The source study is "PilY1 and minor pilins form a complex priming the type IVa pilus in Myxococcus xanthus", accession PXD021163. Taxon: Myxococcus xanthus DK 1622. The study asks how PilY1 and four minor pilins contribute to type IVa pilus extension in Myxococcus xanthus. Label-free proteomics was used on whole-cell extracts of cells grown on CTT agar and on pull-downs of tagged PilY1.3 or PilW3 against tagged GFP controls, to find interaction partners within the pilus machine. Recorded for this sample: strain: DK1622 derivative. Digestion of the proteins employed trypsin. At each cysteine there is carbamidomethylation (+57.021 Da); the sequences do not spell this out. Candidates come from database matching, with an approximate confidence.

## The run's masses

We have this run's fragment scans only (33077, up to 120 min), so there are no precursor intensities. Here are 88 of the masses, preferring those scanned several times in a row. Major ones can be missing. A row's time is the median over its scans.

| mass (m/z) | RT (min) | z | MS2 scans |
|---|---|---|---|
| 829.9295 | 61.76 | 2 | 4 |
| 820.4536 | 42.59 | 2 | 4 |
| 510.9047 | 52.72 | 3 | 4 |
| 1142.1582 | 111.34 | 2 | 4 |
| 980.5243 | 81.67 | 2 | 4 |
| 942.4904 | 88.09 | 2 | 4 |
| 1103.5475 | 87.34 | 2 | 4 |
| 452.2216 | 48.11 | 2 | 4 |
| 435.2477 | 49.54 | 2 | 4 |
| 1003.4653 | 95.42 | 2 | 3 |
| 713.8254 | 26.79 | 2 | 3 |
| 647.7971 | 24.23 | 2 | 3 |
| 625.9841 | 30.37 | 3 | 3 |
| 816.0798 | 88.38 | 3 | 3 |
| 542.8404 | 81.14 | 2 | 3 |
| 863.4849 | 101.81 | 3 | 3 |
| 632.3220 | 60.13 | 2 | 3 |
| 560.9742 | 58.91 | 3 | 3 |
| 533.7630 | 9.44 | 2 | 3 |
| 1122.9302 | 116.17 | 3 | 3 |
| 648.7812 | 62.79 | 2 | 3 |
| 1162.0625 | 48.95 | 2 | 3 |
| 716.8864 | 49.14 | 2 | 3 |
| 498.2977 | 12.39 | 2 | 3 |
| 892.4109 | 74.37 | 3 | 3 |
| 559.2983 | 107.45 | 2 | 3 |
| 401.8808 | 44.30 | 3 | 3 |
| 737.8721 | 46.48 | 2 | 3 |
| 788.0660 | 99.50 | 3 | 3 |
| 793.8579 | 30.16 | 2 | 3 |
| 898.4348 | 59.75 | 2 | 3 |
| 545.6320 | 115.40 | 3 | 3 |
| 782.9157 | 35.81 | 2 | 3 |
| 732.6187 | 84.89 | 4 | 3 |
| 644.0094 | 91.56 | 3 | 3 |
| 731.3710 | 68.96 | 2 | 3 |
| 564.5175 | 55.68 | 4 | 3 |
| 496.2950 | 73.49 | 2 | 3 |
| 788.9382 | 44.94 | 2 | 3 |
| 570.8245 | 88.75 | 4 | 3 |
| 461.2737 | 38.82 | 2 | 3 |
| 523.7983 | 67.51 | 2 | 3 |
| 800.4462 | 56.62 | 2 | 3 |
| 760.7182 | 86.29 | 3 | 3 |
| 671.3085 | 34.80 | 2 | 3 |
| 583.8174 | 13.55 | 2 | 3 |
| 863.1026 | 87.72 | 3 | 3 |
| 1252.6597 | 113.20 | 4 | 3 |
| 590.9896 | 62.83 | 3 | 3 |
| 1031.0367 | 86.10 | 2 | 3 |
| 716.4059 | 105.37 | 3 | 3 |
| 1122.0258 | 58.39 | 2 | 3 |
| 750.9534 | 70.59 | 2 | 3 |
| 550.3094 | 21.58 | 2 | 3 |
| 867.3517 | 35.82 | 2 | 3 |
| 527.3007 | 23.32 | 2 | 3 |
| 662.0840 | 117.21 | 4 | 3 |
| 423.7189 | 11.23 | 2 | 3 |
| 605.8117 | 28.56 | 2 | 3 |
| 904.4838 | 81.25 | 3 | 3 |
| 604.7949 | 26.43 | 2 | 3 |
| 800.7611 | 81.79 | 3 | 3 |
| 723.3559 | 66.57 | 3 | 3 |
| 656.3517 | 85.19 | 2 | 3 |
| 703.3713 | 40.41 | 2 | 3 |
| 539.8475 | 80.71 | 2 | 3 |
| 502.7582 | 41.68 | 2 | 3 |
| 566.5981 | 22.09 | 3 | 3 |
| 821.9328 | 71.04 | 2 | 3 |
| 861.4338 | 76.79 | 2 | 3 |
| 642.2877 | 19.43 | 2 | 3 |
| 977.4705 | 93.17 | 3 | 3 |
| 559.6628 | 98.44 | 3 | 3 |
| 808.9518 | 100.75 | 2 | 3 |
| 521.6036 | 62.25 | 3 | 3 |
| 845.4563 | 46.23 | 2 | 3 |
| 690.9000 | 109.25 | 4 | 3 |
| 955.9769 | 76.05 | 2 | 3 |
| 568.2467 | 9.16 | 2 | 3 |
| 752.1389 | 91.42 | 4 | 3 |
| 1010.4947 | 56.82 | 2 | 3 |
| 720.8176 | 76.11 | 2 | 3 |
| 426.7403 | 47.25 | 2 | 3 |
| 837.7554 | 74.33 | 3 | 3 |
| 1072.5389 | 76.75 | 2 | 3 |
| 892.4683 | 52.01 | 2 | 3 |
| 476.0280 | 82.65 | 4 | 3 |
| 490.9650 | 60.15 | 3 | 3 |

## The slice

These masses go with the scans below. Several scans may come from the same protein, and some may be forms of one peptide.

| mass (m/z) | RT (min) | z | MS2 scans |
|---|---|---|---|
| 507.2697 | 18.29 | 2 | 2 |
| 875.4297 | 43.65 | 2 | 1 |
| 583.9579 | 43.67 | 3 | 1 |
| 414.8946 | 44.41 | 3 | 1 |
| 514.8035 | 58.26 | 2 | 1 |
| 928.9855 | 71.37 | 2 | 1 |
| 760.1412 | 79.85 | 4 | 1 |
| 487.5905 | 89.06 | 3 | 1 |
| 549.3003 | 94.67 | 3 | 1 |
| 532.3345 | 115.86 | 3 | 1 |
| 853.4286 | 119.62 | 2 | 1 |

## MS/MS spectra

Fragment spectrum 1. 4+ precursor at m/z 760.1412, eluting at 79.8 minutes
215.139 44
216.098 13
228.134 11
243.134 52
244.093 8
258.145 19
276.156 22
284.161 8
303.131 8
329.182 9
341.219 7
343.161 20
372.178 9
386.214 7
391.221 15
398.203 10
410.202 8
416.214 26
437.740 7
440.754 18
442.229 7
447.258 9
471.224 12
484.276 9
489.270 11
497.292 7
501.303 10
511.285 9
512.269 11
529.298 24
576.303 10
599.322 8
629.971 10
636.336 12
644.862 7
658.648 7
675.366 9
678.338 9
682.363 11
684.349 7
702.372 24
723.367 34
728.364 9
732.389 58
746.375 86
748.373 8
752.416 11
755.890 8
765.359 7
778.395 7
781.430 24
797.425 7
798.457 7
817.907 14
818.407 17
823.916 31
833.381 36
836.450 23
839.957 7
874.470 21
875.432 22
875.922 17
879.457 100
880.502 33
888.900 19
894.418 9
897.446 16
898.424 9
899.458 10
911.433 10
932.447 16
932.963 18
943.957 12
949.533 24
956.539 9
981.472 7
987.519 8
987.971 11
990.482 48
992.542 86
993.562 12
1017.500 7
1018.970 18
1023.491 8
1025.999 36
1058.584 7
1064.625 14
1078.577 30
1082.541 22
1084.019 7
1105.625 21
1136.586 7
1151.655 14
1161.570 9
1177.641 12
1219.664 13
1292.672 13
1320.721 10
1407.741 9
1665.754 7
Plausible peptides:
* TQRPGAAVVLASHDGADFADALKPMLEEK, probability 0.99
From: NYN domain-containing protein (MXAN_6701, Q1CXQ5)
Matched peaks:
m/z 276.156: y2 +EK
m/z 746.375: y6
m/z 874.470: y7 +K
m/z 437.740: y7²⁺
m/z 1058.584: y9 +AL
m/z 817.907: y15²⁺
m/z 875.432: y16²⁺ +D
m/z 943.957: y17²⁺ +H
m/z 658.648: y18³⁺ +S
m/z 386.214: b3 +TQR
m/z 682.363: b7
m/z 781.430: b8 +V
m/z 391.221: b8²⁺
m/z 880.502: b9 +V
m/z 440.754: b9²⁺
m/z 497.292: b10²⁺ +L
m/z 1064.625: b11 +A
m/z 1151.655: b12 +S
m/z 644.862: b13²⁺ +H
m/z 702.372: b14²⁺ +D
m/z 823.916: b17²⁺ +GAD
m/z 897.446: b18²⁺ +F
m/z 932.963: b19²⁺ +A
m/z 990.482: b20²⁺ +D
m/z 1025.999: b21²⁺ +A
m/z 1082.541: b22²⁺ +L
m/z 258.145: y2-H2O
m/z 728.364: y6-H2O
m/z 981.472: b20-H2O²⁺
m/z 1017.500: b21-NH3²⁺
m/z 755.890: prec-NH3⁴⁺
m/z 244.093: internal-DGA
m/z 341.219: internal-AAVV
m/z 372.178: internal-LEE
m/z 471.224: internal-PMLE
m/z 818.407: y15²⁺ M+1
Likely co-fragmented peptide: ISTNLLFGVENSVK [z=2] - b4 416.214, y4 447.258, b5 529.298, y5 576.303, y6 675.366, y7 732.389, y8 879.457, y9 992.542, y10 1105.625, y11 1219.664, y12 1320.721, y13 1407.741

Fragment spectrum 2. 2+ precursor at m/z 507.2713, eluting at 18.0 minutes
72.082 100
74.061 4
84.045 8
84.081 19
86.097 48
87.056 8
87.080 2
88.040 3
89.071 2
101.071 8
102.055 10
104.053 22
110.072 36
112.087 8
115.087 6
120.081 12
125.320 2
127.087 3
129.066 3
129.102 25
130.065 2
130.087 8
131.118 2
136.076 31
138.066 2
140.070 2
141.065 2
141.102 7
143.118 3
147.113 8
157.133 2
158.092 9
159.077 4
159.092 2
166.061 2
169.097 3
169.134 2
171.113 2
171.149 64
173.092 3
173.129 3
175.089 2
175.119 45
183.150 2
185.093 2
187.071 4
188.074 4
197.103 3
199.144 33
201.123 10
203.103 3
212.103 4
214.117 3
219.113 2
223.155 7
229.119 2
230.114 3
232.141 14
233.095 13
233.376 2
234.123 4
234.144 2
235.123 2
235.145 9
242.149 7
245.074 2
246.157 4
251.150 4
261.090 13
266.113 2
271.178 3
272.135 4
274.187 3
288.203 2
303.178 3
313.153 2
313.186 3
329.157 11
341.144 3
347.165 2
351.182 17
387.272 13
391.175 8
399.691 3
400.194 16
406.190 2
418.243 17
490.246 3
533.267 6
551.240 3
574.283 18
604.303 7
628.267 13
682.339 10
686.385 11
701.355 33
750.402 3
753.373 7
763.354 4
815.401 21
Plausible peptides:
* VVNPADGSVR, probability 0.99
From: NHL repeat domain protein (MXAN_2873, Q1D8D9)
Matched peaks:
m/z 175.119: y1 +R
m/z 274.187: y2 +V
m/z 418.243: y4 +GS
m/z 533.267: y5 +D
m/z 604.303: y6 +A
m/z 701.355: y7 +P
m/z 351.182: y7²⁺
m/z 815.401: y8 +N
m/z 199.144: b2 +VV
m/z 313.186: b3 +N
m/z 158.092: y1-NH3
m/z 399.691: y8-NH3²⁺
m/z 171.149: a2
m/z 341.144: internal-PADG
m/z 72.082: immonium V
m/z 87.056: immonium N
m/z 88.040: immonium D
m/z 112.087: immonium R-NH3

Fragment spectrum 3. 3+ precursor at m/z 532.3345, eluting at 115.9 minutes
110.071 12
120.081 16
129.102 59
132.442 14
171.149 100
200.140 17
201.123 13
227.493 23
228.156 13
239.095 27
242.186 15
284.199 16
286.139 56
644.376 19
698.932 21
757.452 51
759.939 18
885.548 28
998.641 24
Plausible peptides:
* VVDLGILKLLENIR, probability 0.90
From: NYN domain-containing protein (MXAN_6701, Q1CXQ5)
Matched peaks:
m/z 644.376: y5
m/z 757.452: y6 +L
m/z 885.548: y7 +K
m/z 998.641: y8 +L
m/z 698.932: y12²⁺
m/z 171.149: a2
m/z 242.186: internal-LK
m/z 284.199: internal-LGI
m/z 286.139: internal-DLG

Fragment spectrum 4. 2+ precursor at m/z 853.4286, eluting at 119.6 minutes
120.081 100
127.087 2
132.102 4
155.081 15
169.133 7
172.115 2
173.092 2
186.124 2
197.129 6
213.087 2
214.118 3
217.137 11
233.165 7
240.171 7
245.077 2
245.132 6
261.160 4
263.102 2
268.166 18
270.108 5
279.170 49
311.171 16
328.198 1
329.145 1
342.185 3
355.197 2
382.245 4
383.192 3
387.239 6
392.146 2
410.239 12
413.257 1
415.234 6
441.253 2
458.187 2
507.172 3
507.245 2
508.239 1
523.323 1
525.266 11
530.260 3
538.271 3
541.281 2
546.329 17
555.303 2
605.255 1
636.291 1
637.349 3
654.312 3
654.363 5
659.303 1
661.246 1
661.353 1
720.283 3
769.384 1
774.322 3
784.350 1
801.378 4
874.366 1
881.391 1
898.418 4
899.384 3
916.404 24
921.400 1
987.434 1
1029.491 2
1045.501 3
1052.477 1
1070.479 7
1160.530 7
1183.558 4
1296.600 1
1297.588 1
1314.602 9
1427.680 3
Plausible peptides:
* MLPVNVDEFDPGLFL, probability 0.99
From: NYN domain-containing protein (MXAN_6701, Q1CXQ5)
Matched peaks:
m/z 132.102: y1 +L
m/z 279.170: y2 +F
m/z 546.329: y5 +PGL
m/z 661.353: y6 +D
m/z 245.132: b2 +ML
m/z 342.185: b3 +P
m/z 441.253: b4 +V
m/z 555.303: b5 +N
m/z 654.363: b6 +V
m/z 769.384: b7 +D
m/z 1045.501: b9 +EF
m/z 1160.530: b10 +D
m/z 1314.602: b12 +PG
m/z 1427.680: b13 +L
m/z 261.160: y2-H2O
m/z 538.271: b5-NH3
m/z 1296.600: b12-H2O
m/z 1297.588: b12-NH3
m/z 217.137: a2
m/z 413.257: a4
m/z 127.087: internal-PG-CO
m/z 155.081: internal-PG
m/z 169.133: internal-PV-CO
m/z 186.124: internal-VN-CO
m/z 197.129: internal-PV
m/z 213.087: internal-DP
m/z 214.118: internal-VN
m/z 245.077: internal-DE
m/z 263.102: internal-FD
m/z 268.166: internal-PGL
m/z 270.108: internal-DPG
m/z 311.171: internal-PVN
m/z 329.145: internal-NVD
m/z 383.192: internal-DPGL
m/z 392.146: internal-DEF
m/z 410.239: internal-PVNV
m/z 415.234: internal-PGLF
m/z 458.187: internal-NVDE
m/z 507.172: internal-DEFD
m/z 525.266: internal-PVNVD
m/z 654.312: internal-PVNVDE
m/z 120.081: immonium F

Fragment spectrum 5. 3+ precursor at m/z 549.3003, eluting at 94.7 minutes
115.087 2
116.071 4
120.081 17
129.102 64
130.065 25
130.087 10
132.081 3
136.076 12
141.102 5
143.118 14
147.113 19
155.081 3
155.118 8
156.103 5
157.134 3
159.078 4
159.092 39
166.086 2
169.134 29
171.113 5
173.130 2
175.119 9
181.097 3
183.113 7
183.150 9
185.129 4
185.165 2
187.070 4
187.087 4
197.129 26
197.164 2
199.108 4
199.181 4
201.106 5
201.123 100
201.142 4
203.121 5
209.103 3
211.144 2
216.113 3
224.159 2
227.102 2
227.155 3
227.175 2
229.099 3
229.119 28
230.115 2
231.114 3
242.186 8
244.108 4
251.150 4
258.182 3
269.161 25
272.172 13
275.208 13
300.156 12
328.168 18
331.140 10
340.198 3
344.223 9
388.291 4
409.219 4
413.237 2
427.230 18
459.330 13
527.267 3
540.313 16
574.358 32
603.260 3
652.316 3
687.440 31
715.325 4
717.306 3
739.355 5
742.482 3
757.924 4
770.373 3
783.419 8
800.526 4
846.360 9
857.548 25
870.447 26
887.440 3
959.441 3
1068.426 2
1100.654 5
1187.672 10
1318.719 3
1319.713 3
Plausible peptides:
* MPVMSGWGLLDALKK, probability 0.99
From: Response regulator (MXAN_1378, Q1DCI8)
Matched peaks:
m/z 147.113: y1 +K
m/z 275.208: y2 +K
m/z 388.291: y3 +L
m/z 459.330: y4 +A
m/z 574.358: y5 +D
m/z 687.440: y6 +L
m/z 344.223: y6²⁺
m/z 800.526: y7 +L
m/z 857.548: y8 +G
m/z 1100.654: y10 +GW
m/z 1187.672: y11 +S
m/z 1318.719: y12 +M
m/z 757.924: y14²⁺ +PV
m/z 229.099: b2 +MP
m/z 328.168: b3 +V
m/z 603.260: b6 +MSG
m/z 846.360: b8 +WG
m/z 959.441: b9 +L
m/z 129.102: y1-H2O
m/z 130.087: y1-NH3
m/z 258.182: y2-NH3
m/z 201.106: a2
m/z 300.156: internal-LDA
m/z 331.140: internal-SGW
m/z 413.237: internal-LLDA
m/z 159.092: immonium W
m/z 1319.713: y12 M+1
Likely co-fragmented peptide: DISGWISAHL [z=2] - b2 229.119, y2 269.161, y3 340.198, y4 427.230, y5 540.313, y7 783.419, y8 870.447

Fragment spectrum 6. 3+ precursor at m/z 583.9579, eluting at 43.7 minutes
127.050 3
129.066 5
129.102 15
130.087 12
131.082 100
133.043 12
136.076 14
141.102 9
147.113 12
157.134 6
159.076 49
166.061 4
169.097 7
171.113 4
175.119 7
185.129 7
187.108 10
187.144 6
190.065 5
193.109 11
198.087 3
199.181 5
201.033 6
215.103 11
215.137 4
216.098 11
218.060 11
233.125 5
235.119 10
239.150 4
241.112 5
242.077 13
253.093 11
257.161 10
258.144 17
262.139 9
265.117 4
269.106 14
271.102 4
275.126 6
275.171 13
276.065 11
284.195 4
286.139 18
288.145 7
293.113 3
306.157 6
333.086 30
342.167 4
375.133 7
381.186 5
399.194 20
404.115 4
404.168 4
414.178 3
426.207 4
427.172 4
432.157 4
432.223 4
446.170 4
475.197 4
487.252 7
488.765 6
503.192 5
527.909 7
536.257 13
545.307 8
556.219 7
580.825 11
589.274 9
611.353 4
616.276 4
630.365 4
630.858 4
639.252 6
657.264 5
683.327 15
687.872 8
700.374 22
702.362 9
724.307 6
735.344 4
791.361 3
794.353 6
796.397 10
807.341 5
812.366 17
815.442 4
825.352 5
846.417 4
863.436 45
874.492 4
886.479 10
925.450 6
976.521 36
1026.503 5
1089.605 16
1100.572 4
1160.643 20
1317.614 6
Plausible peptides:
* SAGCDVALLYGRPDQK, probability 0.99
From: NYN domain-containing protein (MXAN_6701, Q1CXQ5)
Matched peaks:
m/z 147.113: y1 +K
m/z 275.171: y2 +Q
m/z 487.252: y4 +PD
m/z 700.374: y6 +GR
m/z 863.436: y7 +Y
m/z 432.223: y7²⁺
m/z 976.521: y8 +L
m/z 488.765: y8²⁺
m/z 1089.605: y9 +L
m/z 545.307: y9²⁺
m/z 1160.643: y10 +A
m/z 580.825: y10²⁺
m/z 630.365: y11²⁺ +V
m/z 687.872: y12²⁺ +D
m/z 796.397: y14²⁺ +GC
m/z 159.076: b2 +SA
m/z 216.098: b3 +G
m/z 129.102: y1-H2O
m/z 130.087: y1-NH3
m/z 257.161: y2-H2O
m/z 258.144: y2-NH3
m/z 846.417: y7-NH3
m/z 198.087: b3-H2O
m/z 131.082: a2
m/z 129.066: internal-AG
m/z 157.134: internal-AL-CO
m/z 171.113: internal-VA
m/z 185.129: internal-AL
m/z 187.108: internal-DV-CO
m/z 190.065: internal-GC-CO
m/z 215.103: internal-DV
m/z 218.060: internal-GC
m/z 276.065: internal-CD
m/z 284.195: internal-VAL
m/z 286.139: internal-DVA
m/z 333.086: internal-GCD
m/z 375.133: internal-CDV
m/z 426.207: internal-GRPD
m/z 432.157: internal-GCDV
m/z 446.170: internal-CDVA
m/z 133.043: immonium C(cam)
m/z 136.076: immonium Y

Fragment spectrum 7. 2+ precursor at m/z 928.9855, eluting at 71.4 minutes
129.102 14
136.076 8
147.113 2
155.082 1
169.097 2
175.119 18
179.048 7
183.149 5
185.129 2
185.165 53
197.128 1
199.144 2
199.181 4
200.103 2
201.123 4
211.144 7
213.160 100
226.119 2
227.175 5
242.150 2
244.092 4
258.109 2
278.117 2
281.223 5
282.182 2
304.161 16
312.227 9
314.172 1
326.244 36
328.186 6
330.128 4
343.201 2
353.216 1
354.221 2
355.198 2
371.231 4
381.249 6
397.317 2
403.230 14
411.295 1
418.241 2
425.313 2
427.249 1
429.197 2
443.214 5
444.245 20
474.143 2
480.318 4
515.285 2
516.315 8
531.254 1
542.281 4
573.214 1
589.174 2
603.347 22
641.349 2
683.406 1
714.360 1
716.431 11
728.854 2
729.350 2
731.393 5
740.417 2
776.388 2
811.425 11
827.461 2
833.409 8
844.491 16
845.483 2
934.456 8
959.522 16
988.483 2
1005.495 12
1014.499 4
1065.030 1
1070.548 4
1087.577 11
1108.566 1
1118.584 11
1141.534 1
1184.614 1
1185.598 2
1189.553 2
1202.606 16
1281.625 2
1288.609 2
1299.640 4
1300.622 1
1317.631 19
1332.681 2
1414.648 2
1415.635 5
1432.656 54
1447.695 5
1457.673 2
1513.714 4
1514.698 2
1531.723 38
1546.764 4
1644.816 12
Plausible peptides:
* VLIVDDDQDQLSLVER, probability 0.99
From: Response regulator (MXAN_0726, Q1DEC9)
Matched peaks:
m/z 175.119: y1 +R
m/z 304.161: y2 +E
m/z 403.230: y3 +V
m/z 516.315: y4 +L
m/z 603.347: y5 +S
m/z 716.431: y6 +L
m/z 844.491: y7 +Q
m/z 959.522: y8 +D
m/z 1087.577: y9 +Q
m/z 1202.606: y10 +D
m/z 1317.631: y11 +D
m/z 1432.656: y12 +D
m/z 1531.723: y13 +V
m/z 1644.816: y14 +I
m/z 213.160: b2 +VL
m/z 326.244: b3 +I
m/z 425.313: b4 +V
m/z 1141.534: b10
m/z 827.461: y7-NH3
m/z 1070.548: y9-NH3
m/z 1414.648: y12-H2O
m/z 1415.635: y12-NH3
m/z 1513.714: y13-H2O
m/z 1514.698: y13-NH3
m/z 185.165: a2
m/z 397.317: a4
m/z 199.181: internal-LI-CO
m/z 201.123: internal-LS
m/z 227.175: internal-LI
m/z 242.150: internal-QL
m/z 244.092: internal-DQ
m/z 328.186: internal-IVD
m/z 330.128: internal-VDD
m/z 443.214: internal-IVDD
Likely co-fragmented peptide: VLVVDDVLATGGTAEATAR [z=2] - b3 312.227, b4 411.295, y4 418.241, b6 641.349, b7 740.417, y8 776.388, y9 833.409, y10 934.456, y11 1005.495, y12 1118.584, y14 1332.681, y15 1447.695, y16 1546.764

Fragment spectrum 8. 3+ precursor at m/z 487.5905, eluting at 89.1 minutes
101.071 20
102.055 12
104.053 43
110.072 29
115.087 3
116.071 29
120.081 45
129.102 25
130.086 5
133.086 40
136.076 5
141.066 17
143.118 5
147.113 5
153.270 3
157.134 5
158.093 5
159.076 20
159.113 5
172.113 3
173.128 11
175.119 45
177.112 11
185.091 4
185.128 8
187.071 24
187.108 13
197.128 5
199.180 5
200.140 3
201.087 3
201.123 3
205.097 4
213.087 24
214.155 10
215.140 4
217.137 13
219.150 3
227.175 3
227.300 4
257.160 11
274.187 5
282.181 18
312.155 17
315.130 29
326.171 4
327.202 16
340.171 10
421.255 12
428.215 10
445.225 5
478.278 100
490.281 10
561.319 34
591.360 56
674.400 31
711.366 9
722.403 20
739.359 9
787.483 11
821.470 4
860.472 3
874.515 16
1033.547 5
Plausible peptides:
* GEQLPDVMIGFVR, probability 0.99
From: NYN domain-containing protein (MXAN_6701, Q1CXQ5)
Matched peaks:
m/z 175.119: y1 +R
m/z 274.187: y2 +V
m/z 421.255: y3 +F
m/z 478.278: y4 +G
m/z 591.360: y5 +I
m/z 722.403: y6 +M
m/z 821.470: y7 +V
m/z 1033.547: y9 +PD
m/z 187.071: b2 +GE
m/z 315.130: b3 +Q
m/z 428.215: b4 +L
m/z 739.359: b7 +PDV
m/z 158.093: y1-NH3
m/z 257.160: y2-NH3
m/z 159.076: a2
m/z 711.366: a7
m/z 185.091: internal-PD-CO
m/z 205.097: internal-GF
m/z 213.087: internal-PD
m/z 312.155: internal-PDV
m/z 326.171: internal-LPD
m/z 101.071: immonium Q
m/z 102.055: immonium E
m/z 104.053: immonium M
m/z 120.081: immonium F

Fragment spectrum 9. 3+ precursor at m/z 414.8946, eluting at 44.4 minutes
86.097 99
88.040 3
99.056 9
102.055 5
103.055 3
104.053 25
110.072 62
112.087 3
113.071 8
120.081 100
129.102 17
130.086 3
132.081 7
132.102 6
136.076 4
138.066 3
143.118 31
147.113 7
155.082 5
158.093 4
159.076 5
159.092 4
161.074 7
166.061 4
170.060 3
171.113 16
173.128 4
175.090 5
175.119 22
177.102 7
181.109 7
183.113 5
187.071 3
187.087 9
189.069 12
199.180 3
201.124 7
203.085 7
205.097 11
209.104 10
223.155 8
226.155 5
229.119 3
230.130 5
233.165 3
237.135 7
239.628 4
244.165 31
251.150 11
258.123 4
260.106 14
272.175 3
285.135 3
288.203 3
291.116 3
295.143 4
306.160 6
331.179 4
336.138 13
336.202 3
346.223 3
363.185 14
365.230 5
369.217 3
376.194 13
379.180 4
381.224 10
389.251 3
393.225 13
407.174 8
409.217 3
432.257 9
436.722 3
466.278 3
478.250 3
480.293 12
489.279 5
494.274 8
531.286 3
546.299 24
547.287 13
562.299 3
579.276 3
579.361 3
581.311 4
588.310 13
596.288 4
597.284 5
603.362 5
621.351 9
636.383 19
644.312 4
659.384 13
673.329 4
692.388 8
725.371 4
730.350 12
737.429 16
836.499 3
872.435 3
Plausible peptides:
* FGMAVTGVVHPK, probability 0.99
From: Selenide, water dikinase (selD, Q1DAT6)
Matched peaks:
m/z 147.113: y1 +K
m/z 244.165: y2 +P
m/z 381.224: y3 +H
m/z 480.293: y4 +V
m/z 579.361: y5 +V
m/z 636.383: y6 +G
m/z 737.429: y7 +T
m/z 369.217: y7²⁺
m/z 836.499: y8 +V
m/z 205.097: b2 +FG
m/z 336.138: b3 +M
m/z 407.174: b4 +A
m/z 129.102: y1-H2O
m/z 130.086: y1-NH3
m/z 226.155: y2-H2O
m/z 187.087: b2-H2O
m/z 177.102: a2
m/z 379.180: a4
m/z 409.217: prec-NH3³⁺
m/z 260.106: internal-GMA
m/z 336.202: internal-VVH
m/z 393.225: internal-GVVH
m/z 104.053: immonium M
m/z 110.072: immonium H
m/z 120.081: immonium F

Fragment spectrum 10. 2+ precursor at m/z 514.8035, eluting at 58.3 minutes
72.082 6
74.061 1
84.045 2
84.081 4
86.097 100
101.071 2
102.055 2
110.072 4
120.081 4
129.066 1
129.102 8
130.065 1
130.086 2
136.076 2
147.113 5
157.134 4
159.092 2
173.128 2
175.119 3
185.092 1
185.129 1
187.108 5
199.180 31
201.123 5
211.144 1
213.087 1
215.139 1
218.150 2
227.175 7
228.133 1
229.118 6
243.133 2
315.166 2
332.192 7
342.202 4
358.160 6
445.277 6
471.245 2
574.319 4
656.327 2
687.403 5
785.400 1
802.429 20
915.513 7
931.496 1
Plausible peptides:
* ILDLELNAK, probability 0.99
From: NYN domain-containing protein (MXAN_6701, Q1CXQ5)
Matched peaks:
m/z 147.113: y1 +K
m/z 218.150: y2 +A
m/z 332.192: y3 +N
m/z 445.277: y4 +L
m/z 574.319: y5 +E
m/z 687.403: y6 +L
m/z 802.429: y7 +D
m/z 915.513: y8 +L
m/z 227.175: b2 +IL
m/z 342.202: b3 +D
m/z 129.102: y1-H2O
m/z 130.086: y1-NH3
m/z 201.123: y2-NH3
m/z 315.166: y3-NH3
m/z 785.400: y7-NH3
m/z 199.180: a2
m/z 215.139: internal-LE-CO
m/z 228.133: internal-LN
m/z 229.118: internal-LD
m/z 243.133: internal-LE
m/z 358.160: internal-DLE
m/z 471.245: internal-LDLE
m/z 84.045: immonium E-H2O
m/z 84.081: immonium K-NH3
m/z 86.097: immonium L/I
m/z 102.055: immonium E

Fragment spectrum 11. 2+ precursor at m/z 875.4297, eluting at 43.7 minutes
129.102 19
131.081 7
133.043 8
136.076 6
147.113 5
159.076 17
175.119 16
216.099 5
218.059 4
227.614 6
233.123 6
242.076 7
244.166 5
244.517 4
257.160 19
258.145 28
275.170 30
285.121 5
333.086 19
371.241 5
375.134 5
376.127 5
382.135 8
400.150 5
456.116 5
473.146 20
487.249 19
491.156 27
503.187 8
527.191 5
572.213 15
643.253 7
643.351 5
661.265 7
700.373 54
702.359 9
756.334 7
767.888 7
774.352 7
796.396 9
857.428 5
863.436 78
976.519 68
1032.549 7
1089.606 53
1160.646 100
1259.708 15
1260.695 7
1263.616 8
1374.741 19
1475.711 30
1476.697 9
The same neutral mass as scan 6, at another charge and at about the same time. Shared peaks include that scan's y2, y4, y6, y7, y8, y9, y10 and y14²⁺.
Plausible peptides:
* SAGCDVALLYGRPDQK, probability 0.99
From: NYN domain-containing protein (MXAN_6701, Q1CXQ5)
Matched peaks:
m/z 147.113: y1 +K
m/z 275.170: y2 +Q
m/z 487.249: y4 +PD
m/z 643.351: y5 +R
m/z 700.373: y6 +G
m/z 863.436: y7 +Y
m/z 976.519: y8 +L
m/z 1089.606: y9 +L
m/z 1160.646: y10 +A
m/z 1259.708: y11 +V
m/z 1374.741: y12 +D
m/z 767.888: y13²⁺ +C
m/z 796.396: y14²⁺ +G
m/z 159.076: b2 +SA
m/z 216.099: b3 +G
m/z 376.127: b4 +C
m/z 491.156: b5 +D
m/z 661.265: b7 +VA
m/z 774.352: b8 +L
m/z 1263.616: b12
m/z 1475.711: b14 +PD
m/z 129.102: y1-H2O
m/z 257.160: y2-H2O
m/z 258.145: y2-NH3
m/z 473.146: b5-H2O
m/z 572.213: b6-H2O
m/z 643.253: b7-H2O
m/z 756.334: b8-H2O
m/z 131.081: a2
m/z 218.059: internal-GC
m/z 333.086: internal-GCD
m/z 375.134: internal-CDV
m/z 133.043: immonium C(cam)
m/z 136.076: immonium Y

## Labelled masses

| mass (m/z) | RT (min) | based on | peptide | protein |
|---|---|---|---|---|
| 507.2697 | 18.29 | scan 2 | VVNPADGSVR | NHL repeat domain protein (Q1D8D9) |
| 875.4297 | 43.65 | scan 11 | SAGCDVALLYGRPDQK | NYN domain-containing protein (Q1CXQ5) |
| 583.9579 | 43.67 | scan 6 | SAGCDVALLYGRPDQK | NYN domain-containing protein (Q1CXQ5) |
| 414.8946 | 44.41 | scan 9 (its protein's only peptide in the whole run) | FGMAVTGVVHPK | selD (rests on one peptide) |
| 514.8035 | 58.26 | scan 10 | ILDLELNAK | NYN domain-containing protein (Q1CXQ5) |
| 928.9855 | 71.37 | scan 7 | VLIVDDDQDQLSLVER | Response regulator (Q1DEC9) |
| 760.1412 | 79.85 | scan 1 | TQRPGAAVVLASHDGADFADALKPMLEEK | NYN domain-containing protein (Q1CXQ5) |
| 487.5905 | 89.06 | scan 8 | GEQLPDVMIGFVR | NYN domain-containing protein (Q1CXQ5) |
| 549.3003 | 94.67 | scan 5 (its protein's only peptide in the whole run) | MPVMSGWGLLDALKK | Response regulator (Q1DCI8) (rests on one peptide) |
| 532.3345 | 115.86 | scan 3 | VVDLGILKLLENIR | NYN domain-containing protein (Q1CXQ5) |
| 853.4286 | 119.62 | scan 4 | MLPVNVDEFDPGLFL | NYN domain-containing protein (Q1CXQ5) |

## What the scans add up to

- Scans 1, 3, 4, 6, 8, 10 and 11: 6 peptides of NYN domain-containing protein (MXAN_6701, Q1CXQ5). These scans cover residues 64-76, 80-138, 164-172 and 181-195 of its 195 residues.